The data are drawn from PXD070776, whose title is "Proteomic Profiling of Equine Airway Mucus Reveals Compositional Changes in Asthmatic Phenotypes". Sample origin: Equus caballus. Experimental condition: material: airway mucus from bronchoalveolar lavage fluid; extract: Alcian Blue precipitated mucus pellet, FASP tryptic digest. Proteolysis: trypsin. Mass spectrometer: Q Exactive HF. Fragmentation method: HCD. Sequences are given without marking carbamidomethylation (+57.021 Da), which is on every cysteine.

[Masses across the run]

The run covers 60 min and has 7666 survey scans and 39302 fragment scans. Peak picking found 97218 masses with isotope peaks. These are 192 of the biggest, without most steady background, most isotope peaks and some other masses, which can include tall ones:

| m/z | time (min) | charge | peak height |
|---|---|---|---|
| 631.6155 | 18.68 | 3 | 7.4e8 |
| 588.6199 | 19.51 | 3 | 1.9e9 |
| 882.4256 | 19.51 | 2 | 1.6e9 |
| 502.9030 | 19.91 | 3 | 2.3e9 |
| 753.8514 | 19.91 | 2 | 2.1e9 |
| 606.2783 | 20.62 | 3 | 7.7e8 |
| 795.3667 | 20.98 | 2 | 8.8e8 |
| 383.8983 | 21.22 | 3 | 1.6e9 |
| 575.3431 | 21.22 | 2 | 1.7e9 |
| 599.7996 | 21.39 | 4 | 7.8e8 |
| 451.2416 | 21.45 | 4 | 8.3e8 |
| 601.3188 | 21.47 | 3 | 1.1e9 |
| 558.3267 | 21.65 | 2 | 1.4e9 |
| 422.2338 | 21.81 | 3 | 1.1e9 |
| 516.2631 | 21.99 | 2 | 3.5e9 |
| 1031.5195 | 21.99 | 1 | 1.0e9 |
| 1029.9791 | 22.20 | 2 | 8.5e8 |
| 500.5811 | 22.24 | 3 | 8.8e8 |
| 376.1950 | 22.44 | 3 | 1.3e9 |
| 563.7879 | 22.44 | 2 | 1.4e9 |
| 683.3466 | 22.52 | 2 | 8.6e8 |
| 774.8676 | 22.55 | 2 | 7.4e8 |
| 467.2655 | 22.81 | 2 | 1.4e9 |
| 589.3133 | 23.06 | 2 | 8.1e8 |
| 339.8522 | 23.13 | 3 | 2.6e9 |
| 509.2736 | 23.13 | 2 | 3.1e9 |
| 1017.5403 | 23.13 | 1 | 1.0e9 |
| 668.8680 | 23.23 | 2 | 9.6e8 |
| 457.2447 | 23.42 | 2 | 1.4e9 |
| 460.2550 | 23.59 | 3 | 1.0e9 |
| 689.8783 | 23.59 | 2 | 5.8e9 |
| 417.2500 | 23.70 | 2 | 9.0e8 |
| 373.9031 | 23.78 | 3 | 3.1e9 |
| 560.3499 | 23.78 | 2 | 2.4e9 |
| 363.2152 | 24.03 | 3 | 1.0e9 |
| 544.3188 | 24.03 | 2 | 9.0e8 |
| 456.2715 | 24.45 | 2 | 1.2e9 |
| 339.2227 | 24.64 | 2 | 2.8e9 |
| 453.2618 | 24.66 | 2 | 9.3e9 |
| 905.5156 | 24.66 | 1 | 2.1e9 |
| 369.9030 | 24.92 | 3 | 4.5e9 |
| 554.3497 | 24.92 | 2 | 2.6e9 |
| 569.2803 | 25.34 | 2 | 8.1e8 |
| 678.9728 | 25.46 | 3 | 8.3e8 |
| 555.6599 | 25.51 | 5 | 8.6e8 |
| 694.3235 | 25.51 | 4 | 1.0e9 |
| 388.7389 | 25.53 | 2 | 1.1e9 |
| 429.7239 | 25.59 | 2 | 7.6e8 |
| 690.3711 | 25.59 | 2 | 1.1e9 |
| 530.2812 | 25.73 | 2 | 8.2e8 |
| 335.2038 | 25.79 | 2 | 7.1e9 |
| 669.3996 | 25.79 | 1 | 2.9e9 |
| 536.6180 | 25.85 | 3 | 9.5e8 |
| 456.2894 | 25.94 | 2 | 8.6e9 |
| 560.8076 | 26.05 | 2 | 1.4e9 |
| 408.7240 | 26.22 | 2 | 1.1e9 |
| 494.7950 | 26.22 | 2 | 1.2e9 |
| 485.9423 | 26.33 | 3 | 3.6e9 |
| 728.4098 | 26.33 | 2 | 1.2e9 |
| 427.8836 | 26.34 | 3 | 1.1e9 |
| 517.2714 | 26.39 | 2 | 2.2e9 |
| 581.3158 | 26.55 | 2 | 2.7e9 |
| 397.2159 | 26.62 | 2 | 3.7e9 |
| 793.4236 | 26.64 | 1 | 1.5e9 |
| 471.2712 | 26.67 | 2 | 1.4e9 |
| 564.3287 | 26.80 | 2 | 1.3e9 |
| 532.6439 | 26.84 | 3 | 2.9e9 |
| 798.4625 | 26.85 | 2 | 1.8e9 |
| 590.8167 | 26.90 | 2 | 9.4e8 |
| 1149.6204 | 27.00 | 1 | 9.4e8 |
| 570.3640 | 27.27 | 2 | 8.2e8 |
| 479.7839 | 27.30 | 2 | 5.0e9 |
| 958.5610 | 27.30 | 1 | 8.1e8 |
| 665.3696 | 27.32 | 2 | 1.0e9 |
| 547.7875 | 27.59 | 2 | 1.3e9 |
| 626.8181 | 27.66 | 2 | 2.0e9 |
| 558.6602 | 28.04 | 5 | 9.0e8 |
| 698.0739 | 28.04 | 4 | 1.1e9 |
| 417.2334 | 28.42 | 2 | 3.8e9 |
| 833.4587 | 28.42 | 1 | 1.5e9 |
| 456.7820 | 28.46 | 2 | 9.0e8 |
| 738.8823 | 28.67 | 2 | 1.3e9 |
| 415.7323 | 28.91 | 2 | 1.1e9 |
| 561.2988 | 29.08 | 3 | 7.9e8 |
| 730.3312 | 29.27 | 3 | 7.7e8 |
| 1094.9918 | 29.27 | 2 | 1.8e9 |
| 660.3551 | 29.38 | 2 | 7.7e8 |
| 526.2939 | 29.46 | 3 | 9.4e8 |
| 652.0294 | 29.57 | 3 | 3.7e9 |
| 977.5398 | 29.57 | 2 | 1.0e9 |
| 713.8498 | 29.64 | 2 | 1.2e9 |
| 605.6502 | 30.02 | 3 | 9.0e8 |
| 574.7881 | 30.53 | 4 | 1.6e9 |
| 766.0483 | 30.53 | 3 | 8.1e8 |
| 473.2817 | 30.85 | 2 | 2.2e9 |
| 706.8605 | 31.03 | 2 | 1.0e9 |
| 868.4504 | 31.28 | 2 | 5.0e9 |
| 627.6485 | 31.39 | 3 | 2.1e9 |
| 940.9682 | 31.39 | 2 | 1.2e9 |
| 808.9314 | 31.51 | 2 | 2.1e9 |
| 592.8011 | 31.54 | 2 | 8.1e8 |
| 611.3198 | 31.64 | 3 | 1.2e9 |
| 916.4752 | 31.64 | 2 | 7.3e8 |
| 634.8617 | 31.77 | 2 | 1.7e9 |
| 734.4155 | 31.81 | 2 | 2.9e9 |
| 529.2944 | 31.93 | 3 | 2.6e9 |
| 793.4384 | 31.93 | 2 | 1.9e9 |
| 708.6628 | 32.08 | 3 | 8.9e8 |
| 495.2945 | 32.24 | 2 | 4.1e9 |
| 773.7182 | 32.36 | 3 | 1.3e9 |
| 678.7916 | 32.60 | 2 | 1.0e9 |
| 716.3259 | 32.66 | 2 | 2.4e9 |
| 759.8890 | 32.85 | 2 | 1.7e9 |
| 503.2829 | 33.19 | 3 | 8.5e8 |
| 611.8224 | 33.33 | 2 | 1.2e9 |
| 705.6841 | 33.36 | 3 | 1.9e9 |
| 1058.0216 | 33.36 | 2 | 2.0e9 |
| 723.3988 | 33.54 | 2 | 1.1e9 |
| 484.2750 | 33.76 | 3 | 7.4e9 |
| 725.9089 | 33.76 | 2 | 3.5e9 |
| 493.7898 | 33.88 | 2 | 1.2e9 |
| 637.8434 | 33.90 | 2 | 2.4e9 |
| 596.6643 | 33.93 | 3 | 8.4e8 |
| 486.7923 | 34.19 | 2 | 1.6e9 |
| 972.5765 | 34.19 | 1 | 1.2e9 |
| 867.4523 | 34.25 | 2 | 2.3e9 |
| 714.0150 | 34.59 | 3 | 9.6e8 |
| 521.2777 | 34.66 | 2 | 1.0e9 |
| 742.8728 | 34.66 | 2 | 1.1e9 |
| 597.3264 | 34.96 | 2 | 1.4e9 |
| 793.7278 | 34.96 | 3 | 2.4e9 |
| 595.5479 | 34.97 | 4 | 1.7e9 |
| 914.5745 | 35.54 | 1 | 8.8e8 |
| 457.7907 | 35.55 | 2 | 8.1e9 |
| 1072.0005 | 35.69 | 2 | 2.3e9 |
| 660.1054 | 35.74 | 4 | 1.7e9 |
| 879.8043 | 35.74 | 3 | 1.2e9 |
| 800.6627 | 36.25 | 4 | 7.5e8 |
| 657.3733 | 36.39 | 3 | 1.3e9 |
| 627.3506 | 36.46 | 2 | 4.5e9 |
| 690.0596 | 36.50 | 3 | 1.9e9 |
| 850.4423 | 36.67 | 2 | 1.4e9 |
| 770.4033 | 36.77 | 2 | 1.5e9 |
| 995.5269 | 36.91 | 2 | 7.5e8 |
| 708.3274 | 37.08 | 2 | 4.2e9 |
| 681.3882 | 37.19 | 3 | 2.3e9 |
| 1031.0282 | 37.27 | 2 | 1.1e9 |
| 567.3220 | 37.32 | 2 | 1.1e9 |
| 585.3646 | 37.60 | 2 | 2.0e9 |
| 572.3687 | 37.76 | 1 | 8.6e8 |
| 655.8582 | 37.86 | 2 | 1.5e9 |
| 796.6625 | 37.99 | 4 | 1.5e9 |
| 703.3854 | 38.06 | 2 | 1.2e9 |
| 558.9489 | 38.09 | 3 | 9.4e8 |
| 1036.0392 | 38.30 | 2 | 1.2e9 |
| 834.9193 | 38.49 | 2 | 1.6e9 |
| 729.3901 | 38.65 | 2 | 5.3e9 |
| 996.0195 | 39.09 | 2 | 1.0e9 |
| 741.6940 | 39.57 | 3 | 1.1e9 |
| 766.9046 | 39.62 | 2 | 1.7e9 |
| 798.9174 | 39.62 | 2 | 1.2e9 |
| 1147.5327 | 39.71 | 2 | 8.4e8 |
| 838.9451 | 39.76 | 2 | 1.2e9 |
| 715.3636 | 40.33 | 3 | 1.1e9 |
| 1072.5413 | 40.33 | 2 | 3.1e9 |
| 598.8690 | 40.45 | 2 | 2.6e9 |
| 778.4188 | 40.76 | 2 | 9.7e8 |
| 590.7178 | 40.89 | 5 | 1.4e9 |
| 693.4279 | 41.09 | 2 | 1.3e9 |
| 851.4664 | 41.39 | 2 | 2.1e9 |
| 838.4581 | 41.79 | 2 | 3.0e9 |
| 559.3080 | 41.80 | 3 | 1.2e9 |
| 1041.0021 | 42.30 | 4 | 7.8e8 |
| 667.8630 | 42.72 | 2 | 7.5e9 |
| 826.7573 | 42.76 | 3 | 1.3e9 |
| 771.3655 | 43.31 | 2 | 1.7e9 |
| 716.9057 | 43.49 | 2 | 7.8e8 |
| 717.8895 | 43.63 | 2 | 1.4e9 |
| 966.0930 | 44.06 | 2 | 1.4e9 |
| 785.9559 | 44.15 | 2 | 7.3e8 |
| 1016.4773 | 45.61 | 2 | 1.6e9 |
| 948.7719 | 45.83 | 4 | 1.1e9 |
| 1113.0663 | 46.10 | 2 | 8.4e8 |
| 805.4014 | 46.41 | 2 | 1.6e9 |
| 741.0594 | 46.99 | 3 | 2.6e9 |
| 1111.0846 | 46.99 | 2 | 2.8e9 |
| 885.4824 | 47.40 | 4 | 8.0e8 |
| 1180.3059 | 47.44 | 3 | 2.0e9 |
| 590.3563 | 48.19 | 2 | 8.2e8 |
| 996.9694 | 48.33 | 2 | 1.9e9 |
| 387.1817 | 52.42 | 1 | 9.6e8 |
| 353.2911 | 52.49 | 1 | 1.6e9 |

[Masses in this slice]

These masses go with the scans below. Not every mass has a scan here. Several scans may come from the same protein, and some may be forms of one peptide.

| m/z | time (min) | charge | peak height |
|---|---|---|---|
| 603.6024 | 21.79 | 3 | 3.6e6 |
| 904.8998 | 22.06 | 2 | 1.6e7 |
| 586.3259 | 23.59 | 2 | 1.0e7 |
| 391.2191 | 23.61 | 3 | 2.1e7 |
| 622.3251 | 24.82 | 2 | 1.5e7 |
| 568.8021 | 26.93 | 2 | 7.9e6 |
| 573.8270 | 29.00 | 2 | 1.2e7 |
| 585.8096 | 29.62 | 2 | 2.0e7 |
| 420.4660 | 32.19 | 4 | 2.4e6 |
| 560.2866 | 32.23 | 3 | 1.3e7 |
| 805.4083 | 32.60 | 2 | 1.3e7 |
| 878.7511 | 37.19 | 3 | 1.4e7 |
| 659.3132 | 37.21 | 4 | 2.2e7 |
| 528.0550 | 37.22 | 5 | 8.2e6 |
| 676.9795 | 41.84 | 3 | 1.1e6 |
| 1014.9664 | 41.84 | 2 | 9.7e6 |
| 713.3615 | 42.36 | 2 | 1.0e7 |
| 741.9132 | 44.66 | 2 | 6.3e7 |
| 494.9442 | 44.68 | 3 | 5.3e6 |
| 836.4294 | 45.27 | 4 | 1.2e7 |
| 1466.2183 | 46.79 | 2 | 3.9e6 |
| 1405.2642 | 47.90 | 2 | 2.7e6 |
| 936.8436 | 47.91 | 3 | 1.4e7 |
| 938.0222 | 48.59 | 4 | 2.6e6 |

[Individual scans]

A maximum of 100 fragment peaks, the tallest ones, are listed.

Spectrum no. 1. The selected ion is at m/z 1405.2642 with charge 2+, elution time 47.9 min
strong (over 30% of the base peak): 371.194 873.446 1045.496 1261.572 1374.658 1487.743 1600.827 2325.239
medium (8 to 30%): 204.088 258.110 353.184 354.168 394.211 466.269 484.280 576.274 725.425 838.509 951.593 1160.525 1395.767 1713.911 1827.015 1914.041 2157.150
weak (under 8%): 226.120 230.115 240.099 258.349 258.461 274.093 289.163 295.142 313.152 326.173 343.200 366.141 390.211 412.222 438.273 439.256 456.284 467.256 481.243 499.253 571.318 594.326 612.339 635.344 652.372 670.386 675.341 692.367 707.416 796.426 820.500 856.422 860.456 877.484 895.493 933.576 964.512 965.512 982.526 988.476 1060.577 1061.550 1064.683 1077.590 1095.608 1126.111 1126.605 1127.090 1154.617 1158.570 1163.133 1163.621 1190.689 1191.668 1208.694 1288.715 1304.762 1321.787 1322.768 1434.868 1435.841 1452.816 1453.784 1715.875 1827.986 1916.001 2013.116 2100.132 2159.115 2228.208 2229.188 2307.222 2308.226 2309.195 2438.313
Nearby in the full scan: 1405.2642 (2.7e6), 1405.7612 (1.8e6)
Call: QELLPAGSVSLIILLTDGDPTVGETNR with an M+1 precursor - firm, 99%
Protein: Inter-alpha-trypsin inhibitor heavy chain 4 (ITIH4, A0A3Q2H3F6)
Matched peaks: 873.45 y8, 2325.24 y23, 371.19 b3, 1600.83 y15, 1261.57 y12, 1487.74 y14, 1374.66 y13, 1045.50 y10, 1914.04 y18, 258.11 b2, 1713.91 y16, 484.28 b4, 576.27 y5, 1160.53 y11, 353.18 b3-H2O, 2157.15 y21, 466.27 b4-H2O, 354.17 b3-NH3, 1395.77 precursor-H2O++, 1208.69 b12, 1095.61 b11, 1321.79 b13, 467.26 b4-NH3, 499.25 int PAGSVS, 1077.59 b11-H2O, 2100.13 y20, 313.15 int PAGS, 226.12 int PAG, 390.21 y3, 982.53 b10, 2308.23 y23-NH3, 412.22 int PAGSV, 895.49 b9, 988.48 y9, 675.34 y6, 1163.13 y23++, 652.37 b6, 1434.87 b14, 230.12 a2, 1191.67 b12-NH3, 796.43 b8, 2228.21 y22, 1190.69 b12-H2O, 877.48 b9-H2O, 692.37 b7-NH3, 1154.62 y23-NH3++, 2307.22 y23-H2O, 1304.76 b13-NH3, 240.10 b2-H2O, 456.28 a4, 965.51 b10-H2O isotope, 2438.31 y24, 343.20 a3, 964.51 b10-H2O, 635.34 b6-NH3, 856.42 y8-NH3, 289.16 y2

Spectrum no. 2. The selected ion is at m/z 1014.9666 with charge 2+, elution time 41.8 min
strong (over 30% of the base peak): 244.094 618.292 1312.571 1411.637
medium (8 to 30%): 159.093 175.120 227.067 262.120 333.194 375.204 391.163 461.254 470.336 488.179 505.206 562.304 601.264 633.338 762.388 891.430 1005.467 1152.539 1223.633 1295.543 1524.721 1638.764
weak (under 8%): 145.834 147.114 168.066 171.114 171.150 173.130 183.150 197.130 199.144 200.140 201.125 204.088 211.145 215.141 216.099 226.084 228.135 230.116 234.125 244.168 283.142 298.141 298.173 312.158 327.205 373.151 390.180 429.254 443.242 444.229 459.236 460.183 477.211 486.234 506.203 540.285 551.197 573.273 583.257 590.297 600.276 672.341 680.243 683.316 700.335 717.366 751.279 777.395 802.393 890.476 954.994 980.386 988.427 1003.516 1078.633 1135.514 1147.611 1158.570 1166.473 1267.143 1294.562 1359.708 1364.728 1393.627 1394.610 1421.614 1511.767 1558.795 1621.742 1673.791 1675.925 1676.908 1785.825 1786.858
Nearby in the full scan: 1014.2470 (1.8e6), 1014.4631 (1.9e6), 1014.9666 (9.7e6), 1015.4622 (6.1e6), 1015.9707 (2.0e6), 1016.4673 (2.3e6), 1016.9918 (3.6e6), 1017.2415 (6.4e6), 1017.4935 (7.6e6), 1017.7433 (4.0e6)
Call: DQFNLVCFNEEATQWK - firm, 99%
Protein: Inter-alpha-trypsin inhibitor heavy chain 4 (ITIH4, A0A3Q2H3F6)
Matched peaks: 1312.57 y10, 244.09 b2, 1411.64 y11, 618.29 b5, 1152.54 y9, 1005.47 y8, 505.21 b4, 562.30 y4, 633.34 y5, 262.12 int FN, 391.16 b3, 1524.72 y12, 333.19 y2, 1638.76 y13, 375.20 int FNL, 488.18 b4-NH3, 1295.54 y10-NH3, 762.39 y6, 601.26 b5-NH3, 227.07 b2-NH3, 891.43 y7, 159.09 immonium W, 461.25 y3, 216.10 a2, 717.37 b6, 228.14 int NL, 373.15 b3-H2O, 590.30 a5, 147.11 y1, 444.23 y3-NH3, 700.34 b6-NH3, 443.24 y3-H2O, 1294.56 y10-H2O, 200.14 int NL-CO, 327.21 int NLV, 600.28 b5-H2O, 226.08 b2-H2O, 1785.83 y14, 477.21 a4, 1393.63 y11-H2O, 1394.61 y11-NH3, 1621.74 y13-NH3, 230.12 int TQ, 551.20 int CFNE, 234.13 int FN-CO, 390.18 int QFN, 1135.51 y9-NH3

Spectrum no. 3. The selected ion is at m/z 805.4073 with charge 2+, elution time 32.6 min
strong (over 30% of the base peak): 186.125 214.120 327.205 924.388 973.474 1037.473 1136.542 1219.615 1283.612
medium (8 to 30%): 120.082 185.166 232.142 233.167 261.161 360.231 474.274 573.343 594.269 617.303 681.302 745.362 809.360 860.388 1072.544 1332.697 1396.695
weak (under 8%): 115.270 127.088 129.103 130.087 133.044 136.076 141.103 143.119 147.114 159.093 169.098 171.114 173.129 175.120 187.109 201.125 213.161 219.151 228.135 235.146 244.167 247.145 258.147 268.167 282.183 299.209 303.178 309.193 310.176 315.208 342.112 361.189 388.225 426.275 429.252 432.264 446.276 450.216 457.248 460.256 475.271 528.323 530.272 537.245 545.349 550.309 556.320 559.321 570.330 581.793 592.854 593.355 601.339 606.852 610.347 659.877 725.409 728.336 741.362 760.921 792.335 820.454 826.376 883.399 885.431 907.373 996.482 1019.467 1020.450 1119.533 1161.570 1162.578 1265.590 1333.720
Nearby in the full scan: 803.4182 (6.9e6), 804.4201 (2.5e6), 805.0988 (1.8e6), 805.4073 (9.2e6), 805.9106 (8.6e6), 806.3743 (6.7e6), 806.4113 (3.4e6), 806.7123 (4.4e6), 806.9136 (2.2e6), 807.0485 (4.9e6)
Call: NVIFVIDQSGSM[+15.9949]AGR - firm, 99%
Protein: Inter-alpha-trypsin inhibitor heavy chain 4 (ITIH4, A0A3Q2H3F6)
Matched peaks: 214.12 b2, 186.13 a2, 327.21 b3, 1037.47 y10, 924.39 y9, 1283.61 y12, 973.47 y10-CH4SO, 1219.62 y12-CH4SO, 1136.54 y11, 474.27 b4, 860.39 y9-CH4SO, 809.36 y8, 261.16 int IF, 1072.54 y11-CH4SO, 681.30 y7, 120.08 immonium F, 573.34 b5, 1396.70 y13, 745.36 y8-CH4SO, 360.23 int VIF, 594.27 y6, 1332.70 y13-CH4SO, 232.14 y2, 185.17 int VI-CO, 617.30 y7-CH4SO, 233.17 int IF-CO, 213.16 int VI, 175.12 y1, 247.15 int FV, 219.15 int FV-CO, 299.21 a3, 792.34 y8-NH3, 530.27 y6-CH4SO, 303.18 y3, 545.35 a5, 556.32 b5-NH3, 537.25 y5, 457.25 b4-NH3, 310.18 b3-NH3, 309.19 b3-H2O, 446.28 a4, 1265.59 y12-H2O, 1020.45 y10-NH3, 1019.47 y10-H2O, 450.22 y4

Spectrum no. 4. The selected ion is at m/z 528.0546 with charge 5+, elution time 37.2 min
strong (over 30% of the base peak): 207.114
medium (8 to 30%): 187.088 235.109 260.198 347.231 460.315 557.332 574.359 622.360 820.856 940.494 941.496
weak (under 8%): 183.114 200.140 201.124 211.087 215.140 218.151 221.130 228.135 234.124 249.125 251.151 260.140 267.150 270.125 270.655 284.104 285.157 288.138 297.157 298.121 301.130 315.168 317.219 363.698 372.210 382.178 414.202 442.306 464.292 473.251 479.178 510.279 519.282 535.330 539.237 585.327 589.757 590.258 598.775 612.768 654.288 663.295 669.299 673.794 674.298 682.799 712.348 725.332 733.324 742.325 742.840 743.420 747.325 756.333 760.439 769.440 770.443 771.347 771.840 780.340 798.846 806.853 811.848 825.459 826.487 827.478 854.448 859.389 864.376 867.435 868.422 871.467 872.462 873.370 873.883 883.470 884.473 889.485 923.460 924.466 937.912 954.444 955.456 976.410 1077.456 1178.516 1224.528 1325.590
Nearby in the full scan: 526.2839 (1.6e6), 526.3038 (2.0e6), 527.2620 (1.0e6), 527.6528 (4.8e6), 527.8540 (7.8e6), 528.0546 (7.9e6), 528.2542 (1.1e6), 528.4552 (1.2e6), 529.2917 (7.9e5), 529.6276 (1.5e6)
Call: SFFTDDDKHDHLTWEWNLSIK with an M+2 precursor - good, 90%
Protein: Rho GDP dissociation inhibitor beta (ARHGDIB, A0A9L0TM36)
Matched peaks: 207.11 a2, 347.23 y3, 574.36 y5, 235.11 b2, 460.32 y4, 260.20 y2, 557.33 y5-NH3, 221.13 int FT-CO, 200.14 int NL-CO, 760.44 y6, 249.13 int FT, 288.14 int TW, 228.14 int NL, 297.16 int NLS-H2O, 201.12 int LS, 937.91 b15++, 872.46 y7-NH3, 771.84 b13-NH3++, 780.34 b13++, 771.35 b13-H2O++, 315.17 int NLS, 372.21 y6-NH3++, 871.47 y7-H2O, 183.11 int LS-H2O, 479.18 int FTDD, 382.18 b3, 215.14 int LT, 301.13 int WN, 270.13 int TW-H2O, 864.38 b14-H2O++, 889.49 y7, 442.31 y4-H2O, 260.14 int TW-CO, 251.15 int HL

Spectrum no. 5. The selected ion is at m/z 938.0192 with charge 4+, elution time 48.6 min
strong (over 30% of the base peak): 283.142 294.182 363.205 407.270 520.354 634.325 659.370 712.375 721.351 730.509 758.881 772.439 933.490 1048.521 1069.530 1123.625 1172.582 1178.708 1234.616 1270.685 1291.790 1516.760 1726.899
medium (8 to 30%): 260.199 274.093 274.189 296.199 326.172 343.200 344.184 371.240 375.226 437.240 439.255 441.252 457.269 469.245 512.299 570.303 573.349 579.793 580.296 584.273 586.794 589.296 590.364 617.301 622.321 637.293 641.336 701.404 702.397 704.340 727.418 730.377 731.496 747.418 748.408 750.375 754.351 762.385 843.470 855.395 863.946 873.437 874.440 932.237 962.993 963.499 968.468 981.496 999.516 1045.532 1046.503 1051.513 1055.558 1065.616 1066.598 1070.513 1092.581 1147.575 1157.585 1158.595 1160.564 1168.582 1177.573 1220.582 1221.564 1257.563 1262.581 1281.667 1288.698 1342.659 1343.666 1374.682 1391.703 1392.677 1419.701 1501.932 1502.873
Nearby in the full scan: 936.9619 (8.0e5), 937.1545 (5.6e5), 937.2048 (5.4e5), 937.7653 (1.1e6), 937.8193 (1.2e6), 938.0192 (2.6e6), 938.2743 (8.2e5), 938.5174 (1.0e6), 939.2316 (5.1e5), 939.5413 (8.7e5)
Call: ETIIMAAPPPAPIQAPPVILPLPGQSVDWLCVDIK with an M+2 precursor - good, 90%
Protein: Inter-alpha-trypsin inhibitor heavy chain 4 (ITIH4, A0A3Q2H3F6)
Matched peaks: 1516.76 y13, 758.88 y13++, 1726.90 y15, 1048.52 y8, 363.21 int APPP, 1234.62 y10, 283.14 int PGQ, 520.35 int PPVIL, 634.33 y5, 1123.63 y20++, 933.49 y7, 294.18 int PPV, 712.38 b7-H2O, 407.27 int PPVI, 260.20 y2, 1147.58 y9, 326.17 b3-H2O, 747.42 y6, 730.38 b7, 344.18 b3, 375.23 y3, 584.27 int PGQSVD, 750.38 y13-NH3++, 641.34 b6-H2O, 1092.58 b11, 469.25 int PGQSV, 570.30 b5-H2O, 1419.70 y12, 617.30 y5-NH3, 863.95 y15++, 439.26 b4-H2O, 457.27 b4

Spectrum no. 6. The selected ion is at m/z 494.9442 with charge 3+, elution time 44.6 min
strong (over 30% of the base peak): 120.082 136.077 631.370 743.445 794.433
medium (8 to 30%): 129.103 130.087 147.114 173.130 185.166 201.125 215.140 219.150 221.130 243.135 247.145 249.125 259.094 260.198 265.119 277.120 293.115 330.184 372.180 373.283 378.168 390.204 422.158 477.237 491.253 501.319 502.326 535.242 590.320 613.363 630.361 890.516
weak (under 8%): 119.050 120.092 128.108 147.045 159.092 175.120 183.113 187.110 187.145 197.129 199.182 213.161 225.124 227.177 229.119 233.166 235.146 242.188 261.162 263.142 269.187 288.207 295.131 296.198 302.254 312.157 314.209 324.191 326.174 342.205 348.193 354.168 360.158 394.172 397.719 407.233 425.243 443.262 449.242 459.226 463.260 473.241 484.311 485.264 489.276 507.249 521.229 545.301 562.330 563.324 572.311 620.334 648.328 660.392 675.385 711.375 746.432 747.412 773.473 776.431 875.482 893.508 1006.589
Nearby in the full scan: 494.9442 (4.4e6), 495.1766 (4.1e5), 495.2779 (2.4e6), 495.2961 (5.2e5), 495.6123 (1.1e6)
Call: VTFELVYEELLK - firm, 99%
Protein: Inter-alpha-trypsin inhibitor heavy chain 4 (ITIH4, A0A3Q2H3F6)
Matched peaks: 136.08 immonium Y, 794.43 y6, 120.08 immonium F, 631.37 y5, 477.24 b4, 249.13 int TF, 422.16 int YEE, 277.12 int FE, 147.11 y1, 378.17 int TFE, 502.33 y4, 260.20 y2, 491.25 int TFEL, 330.18 b3-H2O, 201.13 b2, 293.12 int YE, 221.13 int TF-CO, 390.20 int FEL, 173.13 a2, 129.10 y1-H2O, 535.24 int YEEL, 265.12 int YE-CO, 373.28 y3, 185.17 int LV-CO, 215.14 int EL-CO, 243.14 int EL, 590.32 b5, 130.09 y1-NH3, 372.18 int EEL, 259.09 int EE, 613.36 y5-H2O, 213.16 int LV, 572.31 b5-H2O, 183.11 b2-H2O, 893.51 y7, 187.15 y3++, 449.24 a4, 562.33 a5, 354.17 int EEL-H2O, 484.31 y4-H2O, 397.72 y6++, 348.19 b3, 199.18 int LL-CO, 459.23 b4-H2O, 485.26 int EELL, 227.18 int LL, 360.16 int TFE-H2O, 235.15 int VY-CO, 342.21 int ELV, 1006.59 y8, 489.28 int FELV, 242.19 y2-H2O, 521.23 int VYEE, 263.14 int VY, 225.12 int EL-H2O

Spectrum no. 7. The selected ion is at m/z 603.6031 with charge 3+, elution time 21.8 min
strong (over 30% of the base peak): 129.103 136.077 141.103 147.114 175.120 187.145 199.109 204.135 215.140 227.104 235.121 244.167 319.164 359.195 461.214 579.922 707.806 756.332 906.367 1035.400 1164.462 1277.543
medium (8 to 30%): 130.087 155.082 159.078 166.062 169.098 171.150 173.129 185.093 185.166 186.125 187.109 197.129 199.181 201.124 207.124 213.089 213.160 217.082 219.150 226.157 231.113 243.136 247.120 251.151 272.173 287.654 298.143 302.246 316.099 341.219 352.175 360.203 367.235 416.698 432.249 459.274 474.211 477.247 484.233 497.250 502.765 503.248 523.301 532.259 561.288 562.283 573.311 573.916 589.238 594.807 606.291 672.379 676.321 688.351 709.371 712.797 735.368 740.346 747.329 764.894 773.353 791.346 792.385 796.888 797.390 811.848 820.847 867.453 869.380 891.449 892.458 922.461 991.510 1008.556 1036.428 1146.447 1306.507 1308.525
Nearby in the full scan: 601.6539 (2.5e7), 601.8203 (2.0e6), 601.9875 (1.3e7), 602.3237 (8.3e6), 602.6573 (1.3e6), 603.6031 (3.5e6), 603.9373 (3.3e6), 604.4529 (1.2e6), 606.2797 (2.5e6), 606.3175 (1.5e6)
Call: APEPHLEEDDDELDGK - firm, 99%
Protein: Rho GDP dissociation inhibitor beta (ARHGDIB, A0A9L0TM36)
Matched peaks: 756.33 y13++, 129.10 y1-H2O, 204.14 y2, 579.92 y15+++, 147.11 y1, 707.81 y12++, 141.10 a2, 461.21 int PEPH, 1164.46 y10, 906.37 y8, 1277.54 y11, 319.16 y3, 130.09 y1-NH3, 169.10 b2, 811.85 y14-H2O++, 432.25 y4, 791.35 y7, 561.29 y5, 676.32 y6, 869.38 y15++, 532.26 b5, 186.13 y2-H2O, 606.29 int PHLEE, 187.11 y2-NH3, 477.25 int EPHL, 747.33 y13-H2O++, 1146.45 y10-H2O, 298.14 b3, 820.85 y14++

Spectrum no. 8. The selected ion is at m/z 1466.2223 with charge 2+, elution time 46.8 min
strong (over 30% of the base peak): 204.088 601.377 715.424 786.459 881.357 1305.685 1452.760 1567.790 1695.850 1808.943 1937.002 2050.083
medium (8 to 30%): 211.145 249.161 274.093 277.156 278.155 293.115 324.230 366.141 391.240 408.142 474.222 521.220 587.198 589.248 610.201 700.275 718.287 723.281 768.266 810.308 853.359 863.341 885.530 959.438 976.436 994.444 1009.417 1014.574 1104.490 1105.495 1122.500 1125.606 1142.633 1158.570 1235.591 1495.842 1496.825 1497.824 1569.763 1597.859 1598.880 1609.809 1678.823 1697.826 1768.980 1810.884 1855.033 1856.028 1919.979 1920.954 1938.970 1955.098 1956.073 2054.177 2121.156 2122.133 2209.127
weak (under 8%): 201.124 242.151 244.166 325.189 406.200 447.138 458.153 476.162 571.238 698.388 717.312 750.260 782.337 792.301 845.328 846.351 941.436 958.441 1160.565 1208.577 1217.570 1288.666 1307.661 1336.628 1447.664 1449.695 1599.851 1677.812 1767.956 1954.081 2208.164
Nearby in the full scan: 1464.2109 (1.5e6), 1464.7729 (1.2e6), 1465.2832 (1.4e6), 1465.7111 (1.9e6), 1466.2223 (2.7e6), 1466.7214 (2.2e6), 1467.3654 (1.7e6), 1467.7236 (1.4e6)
Call: IYEDSDSALQLQDFYQEVANPLLMK with an M+1 precursor - firm, 99%
Protein: Inter-alpha-trypsin inhibitor heavy chain 4 (ITIH4, A0A3Q2H3F6)
Matched peaks: 601.38 y5, 1808.94 y15, 1695.85 y14, 1567.79 y13, 786.46 y7, 1937.00 y16, 715.42 y6, 1305.69 y11, 881.36 b8, 1452.76 y12, 2050.08 y17, 1122.50 b10, 1142.63 y10, 885.53 y8, 1919.98 y16-NH3, 994.44 b9, 1014.57 y9, 391.24 y3, 863.34 b8-H2O, 278.16 y2, 1678.82 y14-NH3, 1235.59 b11, 249.16 a2, 277.16 b2, 324.23 int PLL, 976.44 b9-H2O, 723.28 b6, 293.12 int YE, 408.14 int YED, 1105.50 b10-H2O isotope, 853.36 a8, 211.15 int PL, 1104.49 b10-H2O, 1125.61 y10-NH3, 810.31 b7, 521.22 b4, 2208.16 y19, 792.30 b7-H2O, 242.15 int LQ, 1217.57 b11-H2O, 447.14 int EDSD, 406.20 b3, 1288.67 y11-NH3, 325.19 int NPL, 698.39 y6-NH3

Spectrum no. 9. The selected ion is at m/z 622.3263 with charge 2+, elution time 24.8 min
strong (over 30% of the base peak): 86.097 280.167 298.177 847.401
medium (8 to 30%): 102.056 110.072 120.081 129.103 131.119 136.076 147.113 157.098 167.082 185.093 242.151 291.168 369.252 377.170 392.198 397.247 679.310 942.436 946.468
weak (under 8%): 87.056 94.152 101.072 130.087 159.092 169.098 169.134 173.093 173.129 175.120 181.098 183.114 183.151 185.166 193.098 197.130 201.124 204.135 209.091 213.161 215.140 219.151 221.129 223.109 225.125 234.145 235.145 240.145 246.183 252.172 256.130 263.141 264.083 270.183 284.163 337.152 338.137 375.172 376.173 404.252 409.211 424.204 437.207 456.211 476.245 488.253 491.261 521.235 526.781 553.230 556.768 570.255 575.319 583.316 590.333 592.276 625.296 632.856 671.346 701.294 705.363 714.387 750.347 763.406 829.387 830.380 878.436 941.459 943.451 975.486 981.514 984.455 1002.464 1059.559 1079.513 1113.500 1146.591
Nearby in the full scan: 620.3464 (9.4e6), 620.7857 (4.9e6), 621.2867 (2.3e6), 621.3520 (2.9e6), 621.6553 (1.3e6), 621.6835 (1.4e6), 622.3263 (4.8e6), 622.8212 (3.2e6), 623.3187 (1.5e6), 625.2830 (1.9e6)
Call: PSLVPASAENMK - firm, 99%
Protein: Inter-alpha-trypsin inhibitor heavy chain 4 (ITIH4, A0A3Q2H3F6)
Matched peaks: 847.40 y8, 298.18 b3, 86.10 immonium L/I, 280.17 b3-H2O, 185.09 b2, 369.25 a4, 167.08 b2-H2O, 397.25 b4, 129.10 y1-H2O, 147.11 y1, 157.10 a2, 392.20 y3, 946.47 y9, 679.31 y6, 102.06 immonium E, 201.12 int SL, 424.20 y8++, 130.09 y1-NH3, 830.38 y8-NH3, 1146.59 y11, 570.26 int PASAEN, 456.21 int PASAE, 185.17 int LV-CO, 183.11 int SL-H2O, 829.39 y8-H2O, 521.24 y4, 750.35 y7, 592.28 y5, 1059.56 y10, 173.13 int SL-CO, 169.10 int PA, 375.17 y3-NH3, 256.13 int PAS, 270.18 a3, 1079.51 b11-H2O, 197.13 int VP, 213.16 int LV, 87.06 immonium N, 169.13 int VP-CO

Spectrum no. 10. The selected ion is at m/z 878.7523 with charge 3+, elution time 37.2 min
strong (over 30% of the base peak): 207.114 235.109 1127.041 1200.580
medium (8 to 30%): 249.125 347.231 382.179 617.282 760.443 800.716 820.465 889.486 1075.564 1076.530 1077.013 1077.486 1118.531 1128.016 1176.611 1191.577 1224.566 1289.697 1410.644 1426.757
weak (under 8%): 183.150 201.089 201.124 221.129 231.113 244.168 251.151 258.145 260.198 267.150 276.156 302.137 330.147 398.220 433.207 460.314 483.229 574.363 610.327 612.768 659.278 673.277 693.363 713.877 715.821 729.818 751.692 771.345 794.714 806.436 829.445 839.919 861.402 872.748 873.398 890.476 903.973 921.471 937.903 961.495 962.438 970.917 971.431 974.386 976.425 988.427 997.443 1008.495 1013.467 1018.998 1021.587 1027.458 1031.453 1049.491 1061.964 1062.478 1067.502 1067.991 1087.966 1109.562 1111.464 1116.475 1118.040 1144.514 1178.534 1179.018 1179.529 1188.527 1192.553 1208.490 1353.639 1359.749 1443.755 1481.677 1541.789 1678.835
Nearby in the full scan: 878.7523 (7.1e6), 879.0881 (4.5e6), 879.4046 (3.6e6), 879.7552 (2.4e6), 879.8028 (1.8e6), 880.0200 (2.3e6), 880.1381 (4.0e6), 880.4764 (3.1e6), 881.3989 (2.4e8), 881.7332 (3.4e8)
Call: SFFTDDDKHDHLTWEWNLSIK - firm, 99%
Protein: Rho GDP dissociation inhibitor beta (ARHGDIB, A0A9L0TM36)
Matched peaks: 207.11 a2, 235.11 b2, 1127.04 y18++, 1200.58 y19++, 1176.61 y9, 1076.53 y17++, 1075.56 y8, 1118.53 y18-NH3++, 760.44 y6, 249.13 int FT, 347.23 y3, 889.49 y7, 800.72 y19+++, 1289.70 y10, 1191.58 y19-H2O++, 1426.76 y11, 382.18 b3, 1019.00 y16++, 221.13 int FT-CO, 961.50 y15++, 260.20 y2, 251.15 int HL, 903.97 y14++, 1118.04 y18-H2O++, 1087.97 b17++, 1179.53 b19-NH3++, 460.31 y4, 1208.49 b10, 1541.79 y12, 873.40 b14++, 574.36 y5, 231.11 int FT-H2O, 937.90 b15++, 729.82 b12++, 1067.99 y17-NH3++, 1678.84 y13, 201.12 int LS, 839.92 y13++, 771.35 b13-H2O++, 713.88 y11++, 751.69 y18+++, 1179.02 b19-H2O++, 872.75 precursor-H2O+++, 1067.50 y17-H2O++, 483.23 b4, 1144.51 b18++, 673.28 b11++

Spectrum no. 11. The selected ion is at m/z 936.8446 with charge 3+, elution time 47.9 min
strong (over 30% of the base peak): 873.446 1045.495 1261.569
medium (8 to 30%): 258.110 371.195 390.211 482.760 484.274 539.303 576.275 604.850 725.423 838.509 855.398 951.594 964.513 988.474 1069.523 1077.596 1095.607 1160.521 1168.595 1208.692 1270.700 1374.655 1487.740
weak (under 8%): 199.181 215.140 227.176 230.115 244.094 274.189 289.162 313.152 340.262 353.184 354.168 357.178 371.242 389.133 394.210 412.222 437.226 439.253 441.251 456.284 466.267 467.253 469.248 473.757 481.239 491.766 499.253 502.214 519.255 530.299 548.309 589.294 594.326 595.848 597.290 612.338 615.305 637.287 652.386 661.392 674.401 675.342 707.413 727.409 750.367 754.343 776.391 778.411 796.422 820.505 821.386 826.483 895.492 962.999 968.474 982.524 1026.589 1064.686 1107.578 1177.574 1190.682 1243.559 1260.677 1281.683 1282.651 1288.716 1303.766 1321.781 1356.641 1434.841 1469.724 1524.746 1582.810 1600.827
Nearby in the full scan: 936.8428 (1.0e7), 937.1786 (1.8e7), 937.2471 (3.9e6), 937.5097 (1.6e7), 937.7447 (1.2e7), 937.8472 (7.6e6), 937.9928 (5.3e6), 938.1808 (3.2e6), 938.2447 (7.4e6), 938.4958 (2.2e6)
Call: QELLPAGSVSLIILLTDGDPTVGETNR - firm, 99%
Protein: Inter-alpha-trypsin inhibitor heavy chain 4 (ITIH4, A0A3Q2H3F6)
Matched peaks: 873.45 y8, 1261.57 y12, 1045.50 y10, 1160.52 y11, 576.28 y5, 371.20 b3, 1374.66 y13, 1095.61 b11, 1208.69 b12, 484.27 b4, 258.11 b2, 1487.74 y14, 964.51 b10-H2O, 1077.60 b11-H2O, 988.47 y9, 390.21 y3, 354.17 b3-NH3, 1321.78 b13, 227.18 int LL, 675.34 y6, 1600.83 y15, 1190.68 b12-H2O, 466.27 b4-H2O, 467.25 b4-NH3, 982.52 b10, 437.23 y8++, 199.18 int LL-CO, 353.18 b3-H2O, 1243.56 y12-H2O, 1356.64 y13-H2O, 389.13 int TDGD, 215.14 int LT, 230.12 a2, 1469.72 y14-H2O, 1303.77 b13-H2O, 776.39 y7, 519.26 y4, 778.41 b8-H2O, 796.42 b8, 412.22 int PAGSV, 895.49 b9, 340.26 int LII, 289.16 y2, 1582.81 y15-H2O, 499.25 int PAGSVS, 456.28 a4, 313.15 int PAGS

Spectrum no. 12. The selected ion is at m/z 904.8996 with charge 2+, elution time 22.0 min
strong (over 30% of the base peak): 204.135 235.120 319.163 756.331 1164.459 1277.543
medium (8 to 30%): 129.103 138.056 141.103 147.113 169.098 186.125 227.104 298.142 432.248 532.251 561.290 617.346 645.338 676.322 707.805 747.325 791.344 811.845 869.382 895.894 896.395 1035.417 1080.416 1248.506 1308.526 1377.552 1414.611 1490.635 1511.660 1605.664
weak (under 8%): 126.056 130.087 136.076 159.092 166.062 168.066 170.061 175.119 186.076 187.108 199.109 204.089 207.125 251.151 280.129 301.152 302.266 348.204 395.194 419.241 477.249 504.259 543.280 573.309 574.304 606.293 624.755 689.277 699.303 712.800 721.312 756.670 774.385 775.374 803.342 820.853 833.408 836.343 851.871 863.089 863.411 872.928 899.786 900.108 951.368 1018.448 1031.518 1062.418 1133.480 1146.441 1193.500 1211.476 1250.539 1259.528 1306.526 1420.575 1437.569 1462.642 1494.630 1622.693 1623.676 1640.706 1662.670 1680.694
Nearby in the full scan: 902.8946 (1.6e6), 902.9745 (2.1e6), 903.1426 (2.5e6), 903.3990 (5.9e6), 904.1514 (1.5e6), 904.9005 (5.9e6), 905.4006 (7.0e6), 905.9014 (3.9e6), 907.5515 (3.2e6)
The same neutral mass as scan 7, in a different charge state and at about the same time. The peaks in common include scan 7's y6, y7, y10, y11, y12++, y13++, y14++ and y15++.
Call: APEPHLEEDDDELDGK - firm, 99%
Protein: Rho GDP dissociation inhibitor beta (ARHGDIB, A0A9L0TM36)
Matched peaks: 756.33 y13++, 204.14 y2, 235.12 int PH, 319.16 y3, 1277.54 y11, 1164.46 y10, 707.81 y12++, 1511.66 y13, 169.10 b2, 141.10 a2, 1605.66 b14, 129.10 y1-H2O, 896.40 precursor-H2O++ isotope, 432.25 y4, 1377.55 b12, 298.14 b3, 869.38 y15++, 645.34 b6, 561.29 y5, 147.11 y1, 895.89 precursor-H2O++, 811.85 y14-H2O++, 227.10 int PE, 676.32 y6, 1248.51 b11, 1490.64 b13, 1035.42 y9, 1414.61 y12, 532.25 b5, 791.34 y7, 186.13 y2-H2O, 747.33 y13-H2O++, 617.35 a6, 1133.48 b10, 1018.45 b9, 1146.44 y10-H2O, 130.09 y1-NH3, 774.39 b7, 280.13 b3-H2O, 1640.71 y14, 207.13 int PH-CO, 477.25 int EPHL, 820.85 y14++, 689.28 b12++, 1662.67 b15, 348.20 int PHL, 504.26 a5, 301.15 y3-H2O, 574.30 int PEPHL, 1622.69 y14-H2O, 1462.64 a13, 606.29 int PHLEE, 543.28 y5-H2O, 251.15 int HL, 803.34 b14++, 1494.63 y13-NH3, 187.11 y2-NH3, 624.76 b11++, 395.19 b4, 1623.68 y14-NH3, 199.11 int PE-CO, 1259.53 y11-H2O

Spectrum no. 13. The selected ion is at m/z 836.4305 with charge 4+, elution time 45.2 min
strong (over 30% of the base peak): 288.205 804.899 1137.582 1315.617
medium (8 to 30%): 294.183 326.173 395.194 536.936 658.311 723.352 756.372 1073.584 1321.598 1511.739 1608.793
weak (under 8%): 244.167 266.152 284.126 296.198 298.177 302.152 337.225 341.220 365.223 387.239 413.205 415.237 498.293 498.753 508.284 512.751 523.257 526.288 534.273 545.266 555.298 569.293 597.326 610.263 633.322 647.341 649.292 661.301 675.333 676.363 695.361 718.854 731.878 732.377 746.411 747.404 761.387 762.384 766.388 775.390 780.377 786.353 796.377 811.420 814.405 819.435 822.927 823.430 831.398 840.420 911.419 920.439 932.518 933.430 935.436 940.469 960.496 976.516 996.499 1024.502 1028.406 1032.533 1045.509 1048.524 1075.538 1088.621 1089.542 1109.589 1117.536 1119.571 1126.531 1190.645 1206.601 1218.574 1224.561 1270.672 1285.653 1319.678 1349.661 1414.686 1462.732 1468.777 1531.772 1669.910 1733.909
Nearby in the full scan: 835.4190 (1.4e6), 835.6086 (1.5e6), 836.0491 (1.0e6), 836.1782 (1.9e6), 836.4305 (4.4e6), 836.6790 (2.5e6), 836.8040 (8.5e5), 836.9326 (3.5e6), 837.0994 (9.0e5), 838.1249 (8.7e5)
Call: GPFLPDHM[+15.9949]LLPDISLAPPVPEGVFHDMDLR with an M+1 precursor - fair, 65% / GPFLP[+15.9949]DHMLLPDISLAPPVPEGVFHDMDLR with an M+1 precursor - speculative, 30%
Localization is not certain.
Protein: Inter-alpha-trypsin inhibitor heavy chain 4 (ITIH4, A0A3Q2H3F6)
Matched peaks for the first candidate: 804.90 y14++, 1315.62 y11, 1137.58 b10, 288.21 y2, 658.31 y11++, 294.18 int PPV, 536.94 y14+++, 723.35 int PDHM[+15.9949]LL, 1073.58 b10-CH4SO, 1511.74 y13, 326.17 int LPD, 1608.79 y14, 756.37 y13++, 1024.50 b9, 302.15 b3, 840.42 y15++, 534.27 y4, 413.21 int PDIS, 766.39 b14-H2O++, 933.43 y7, 675.33 b12++, 1349.66 b12, 569.29 b10++, 775.39 b14++, 823.43 b15-H2O++ isotope, 387.24 a4, 1733.91 b16, 266.15 int APP, 960.50 b9-CH4SO, 597.33 int PDISLA, 512.75 b9++, 415.24 b4, 786.35 y6, 732.38 b13++ isotope, 1414.69 y12, 1531.77 b14-H2O, 1109.59 a10, 731.88 b13++, 365.22 int APPV, 822.93 b15-H2O++, 1669.91 b16-CH4SO, 911.42 b8, 1119.57 b10-H2O, 284.13 int PEG, 996.50 a9, 1218.57 y10, 526.29 int PDISL, 940.47 y17++, 545.27 y9++

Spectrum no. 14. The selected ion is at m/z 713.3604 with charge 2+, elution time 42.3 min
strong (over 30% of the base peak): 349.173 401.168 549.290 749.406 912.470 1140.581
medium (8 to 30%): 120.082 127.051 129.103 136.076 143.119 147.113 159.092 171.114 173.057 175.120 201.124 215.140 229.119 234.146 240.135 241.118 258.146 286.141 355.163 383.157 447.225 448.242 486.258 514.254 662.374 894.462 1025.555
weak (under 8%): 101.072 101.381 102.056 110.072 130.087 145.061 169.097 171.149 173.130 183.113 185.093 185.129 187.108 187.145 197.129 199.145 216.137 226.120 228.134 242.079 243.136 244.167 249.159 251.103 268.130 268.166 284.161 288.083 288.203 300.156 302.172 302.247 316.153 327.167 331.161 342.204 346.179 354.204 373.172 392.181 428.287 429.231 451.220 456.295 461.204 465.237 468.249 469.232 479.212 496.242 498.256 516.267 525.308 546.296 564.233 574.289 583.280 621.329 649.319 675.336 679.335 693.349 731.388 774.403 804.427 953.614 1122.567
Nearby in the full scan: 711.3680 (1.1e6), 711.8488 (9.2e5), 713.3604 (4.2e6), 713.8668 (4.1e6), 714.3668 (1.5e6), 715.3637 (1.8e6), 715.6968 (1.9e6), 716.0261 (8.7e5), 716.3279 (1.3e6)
Call: N[+0.9840]GIDIYSLTVDSK - firm, 99%
Protein: Inter-alpha-trypsin inhibitor heavy chain 4 (ITIH4, A0A3Q2H3F6)
Matched peaks: 912.47 y8, 401.17 b4, 749.41 y7, 1140.58 y10, 549.29 y5, 349.17 y3, 234.15 y2, 1025.56 y9, 258.15 a3, 136.08 immonium Y, 201.12 int SL, 229.12 int ID, 286.14 b3, 383.16 b4-H2O, 448.24 y4, 486.26 a5, 143.12 int GI-CO, 662.37 y6, 171.11 int GI, 514.25 b5, 147.11 y1, 173.06 b2, 215.14 int LT, 129.10 y1-H2O, 894.46 y8-H2O, 268.13 b3-H2O, 373.17 a4, 173.13 int SL-CO, 302.17 int SLT, 316.15 int TVD, 130.09 y1-NH3, 465.24 int YSLT, 145.06 a2, 284.16 int SLT-H2O, 1122.57 y10-H2O, 392.18 int DIY, 216.14 y2-H2O, 251.10 int YS, 183.11 int SL-H2O, 197.13 int LT-H2O, 479.21 int DIYS, 187.15 int LT-CO, 342.20 int IDI, 496.24 b5-H2O, 331.16 y3-H2O

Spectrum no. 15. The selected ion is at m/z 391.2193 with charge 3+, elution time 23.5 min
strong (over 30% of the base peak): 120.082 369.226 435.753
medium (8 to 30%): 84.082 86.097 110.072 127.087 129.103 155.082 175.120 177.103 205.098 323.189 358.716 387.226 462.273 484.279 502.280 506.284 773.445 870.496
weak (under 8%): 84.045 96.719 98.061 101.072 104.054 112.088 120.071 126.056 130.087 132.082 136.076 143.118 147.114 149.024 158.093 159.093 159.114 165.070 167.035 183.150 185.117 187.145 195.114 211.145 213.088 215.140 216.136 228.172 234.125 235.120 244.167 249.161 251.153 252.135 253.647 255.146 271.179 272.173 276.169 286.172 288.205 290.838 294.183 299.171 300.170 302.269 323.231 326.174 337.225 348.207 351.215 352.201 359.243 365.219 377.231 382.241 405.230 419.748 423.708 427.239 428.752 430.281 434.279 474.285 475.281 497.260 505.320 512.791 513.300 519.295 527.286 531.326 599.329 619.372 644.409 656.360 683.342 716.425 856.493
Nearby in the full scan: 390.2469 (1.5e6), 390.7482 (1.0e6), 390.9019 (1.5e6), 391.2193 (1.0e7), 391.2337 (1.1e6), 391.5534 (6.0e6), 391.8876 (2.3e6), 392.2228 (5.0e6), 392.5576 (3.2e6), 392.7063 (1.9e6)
Call: FGPPGPLHPPR - firm, 99%
Protein: Inter-alpha-trypsin inhibitor heavy chain 4 (ITIH4, A0A3Q2H3F6)
Matched peaks: 120.08 immonium F, 435.75 y8++, 369.23 y3, 110.07 immonium H, 127.09 int GP-CO, 870.50 y8, 86.10 immonium L/I, 155.08 int GP, 323.19 y9+++, 484.28 y9++, 387.23 y7++, 358.72 y6++, 506.28 y4, 175.12 y1, 177.10 a2, 773.45 y7, 462.27 int PPGPL, 502.28 int PGPLH, 205.10 b2, 716.43 y6, 185.12 y3++, 253.65 y4++, 252.14 int GPP, 272.17 y2, 512.79 y10++, 290.84 y8+++, 619.37 y5, 183.15 int PL-CO, 599.33 int PPGPLH, 365.22 int PGPL, 352.20 y3-NH3, 351.22 y3-H2O, 348.21 int PLH, 195.11 int PP, 235.12 int HP, 158.09 y1-NH3, 427.24 y8-NH3++, 255.15 y2-NH3, 112.09 immonium R-NH3, 251.15 int LH, 211.15 int PL

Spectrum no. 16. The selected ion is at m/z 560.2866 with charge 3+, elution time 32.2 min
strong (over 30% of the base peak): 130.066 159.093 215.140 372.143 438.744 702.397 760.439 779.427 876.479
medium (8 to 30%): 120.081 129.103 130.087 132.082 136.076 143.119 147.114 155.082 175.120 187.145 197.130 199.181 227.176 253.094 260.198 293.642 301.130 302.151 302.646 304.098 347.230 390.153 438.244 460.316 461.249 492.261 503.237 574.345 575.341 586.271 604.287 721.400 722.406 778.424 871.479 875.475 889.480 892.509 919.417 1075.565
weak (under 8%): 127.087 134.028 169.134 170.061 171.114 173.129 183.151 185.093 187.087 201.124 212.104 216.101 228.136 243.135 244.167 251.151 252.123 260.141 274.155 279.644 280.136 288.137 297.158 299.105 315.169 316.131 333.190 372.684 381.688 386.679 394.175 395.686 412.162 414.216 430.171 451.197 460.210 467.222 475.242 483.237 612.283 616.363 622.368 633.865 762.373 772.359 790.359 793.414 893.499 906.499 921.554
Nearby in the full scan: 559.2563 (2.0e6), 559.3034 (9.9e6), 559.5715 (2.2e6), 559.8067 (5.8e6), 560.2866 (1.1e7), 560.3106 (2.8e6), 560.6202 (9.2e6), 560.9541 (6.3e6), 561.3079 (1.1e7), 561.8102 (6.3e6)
Against scan 10, the neutral mass is about 955.40 Da lighter. The peaks in common include that scan's y2, y3, y4, y6, y7 and y8. Moved by the same mass, divided by the ion's charge: scan 10's b10 to 253.09 (b2 here), b12++ to 252.12 (b4++ here), b15++ to 460.21 (b7++ here).
Call: HDHLTWEWNLSIK - firm, 99%
Protein: Rho GDP dissociation inhibitor beta (ARHGDIB, A0A9L0TM36)
Matched peaks: 159.09 immonium W, 372.14 b3-H2O, 760.44 y6, 147.11 y1, 390.15 b3, 889.48 y7, 129.10 y1-H2O, 302.65 b5++, 586.27 b5-H2O, 130.09 y1-NH3, 503.24 b4, 347.23 y3, 604.29 b5, 253.09 b2, 293.64 b5-H2O++, 1075.57 y8, 919.42 b7, 460.32 y4, 871.48 y7-H2O, 260.20 y2, 297.16 int NLS-H2O, 790.36 b6, 252.12 b4++, 475.24 a4, 412.16 int EWN-H2O, 386.68 b6-H2O++, 395.69 b6++, 762.37 a6, 460.21 b7++, 414.22 int WNL, 430.17 int EWN, 451.20 b7-H2O++, 315.17 int NLS, 772.36 b6-H2O

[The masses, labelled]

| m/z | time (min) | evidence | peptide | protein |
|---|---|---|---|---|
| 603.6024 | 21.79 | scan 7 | APEPHLEEDDDELDGK | ARHGDIB |
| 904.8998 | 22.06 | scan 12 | APEPHLEEDDDELDGK | ARHGDIB |
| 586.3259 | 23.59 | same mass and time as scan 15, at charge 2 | FGPPGPLHPPR | ITIH4 |
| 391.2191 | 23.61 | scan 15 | FGPPGPLHPPR | ITIH4 |
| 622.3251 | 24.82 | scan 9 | PSLVPASAENMK | ITIH4 |
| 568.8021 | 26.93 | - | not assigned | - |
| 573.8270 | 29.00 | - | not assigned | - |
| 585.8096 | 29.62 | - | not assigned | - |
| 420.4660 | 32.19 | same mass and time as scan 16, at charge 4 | HDHLTWEWNLSIK | ARHGDIB |
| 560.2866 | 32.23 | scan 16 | HDHLTWEWNLSIK | ARHGDIB |
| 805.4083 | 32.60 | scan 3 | NVIFVIDQSGSM[+15.9949]AGR | ITIH4 |
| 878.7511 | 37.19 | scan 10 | SFFTDDDKHDHLTWEWNLSIK | ARHGDIB |
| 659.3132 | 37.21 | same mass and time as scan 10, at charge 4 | SFFTDDDKHDHLTWEWNLSIK | ARHGDIB |
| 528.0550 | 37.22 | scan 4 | SFFTDDDKHDHLTWEWNLSIK with an M+2 precursor | ARHGDIB |
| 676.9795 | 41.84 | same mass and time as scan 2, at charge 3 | DQFNLVCFNEEATQWK | ITIH4 |
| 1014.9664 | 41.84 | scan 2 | DQFNLVCFNEEATQWK | ITIH4 |
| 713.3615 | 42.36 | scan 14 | N[+0.9840]GIDIYSLTVDSK | ITIH4 |
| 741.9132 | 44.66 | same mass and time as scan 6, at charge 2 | VTFELVYEELLK | ITIH4 |
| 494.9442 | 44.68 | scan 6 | VTFELVYEELLK | ITIH4 |
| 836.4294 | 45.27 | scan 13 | GPFLPDHM[+15.9949]LLPDISLAPPVPEGVFHDMDLR with an M+1 precursor (site uncertain) | ITIH4 |
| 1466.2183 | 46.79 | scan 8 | IYEDSDSALQLQDFYQEVANPLLMK with an M+1 precursor | ITIH4 |
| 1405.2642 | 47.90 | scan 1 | QELLPAGSVSLIILLTDGDPTVGETNR with an M+1 precursor | ITIH4 |
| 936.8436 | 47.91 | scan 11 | QELLPAGSVSLIILLTDGDPTVGETNR | ITIH4 |
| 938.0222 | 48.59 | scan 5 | ETIIMAAPPPAPIQAPPVILPLPGQSVDWLCVDIK with an M+2 precursor | ITIH4 |

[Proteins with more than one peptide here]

- Scans 1, 2, 3, 5, 6, 8, 9, 11, 13, 14 and 15: 10 peptides of Inter-alpha-trypsin inhibitor heavy chain 4 (ITIH4, A0A3Q2H3F6). These scans cover residues 107-119, 216-227, 350-364, 384-411, 445-471, 516-540, 728-768 and 771-805 of its 984 residues.
- Scans 4, 7, 10, 12 and 16: 3 peptides of Rho GDP dissociation inhibitor beta (ARHGDIB, A0A9L0TM36). These scans cover residues 16-31 and 186-206 of its 211 residues.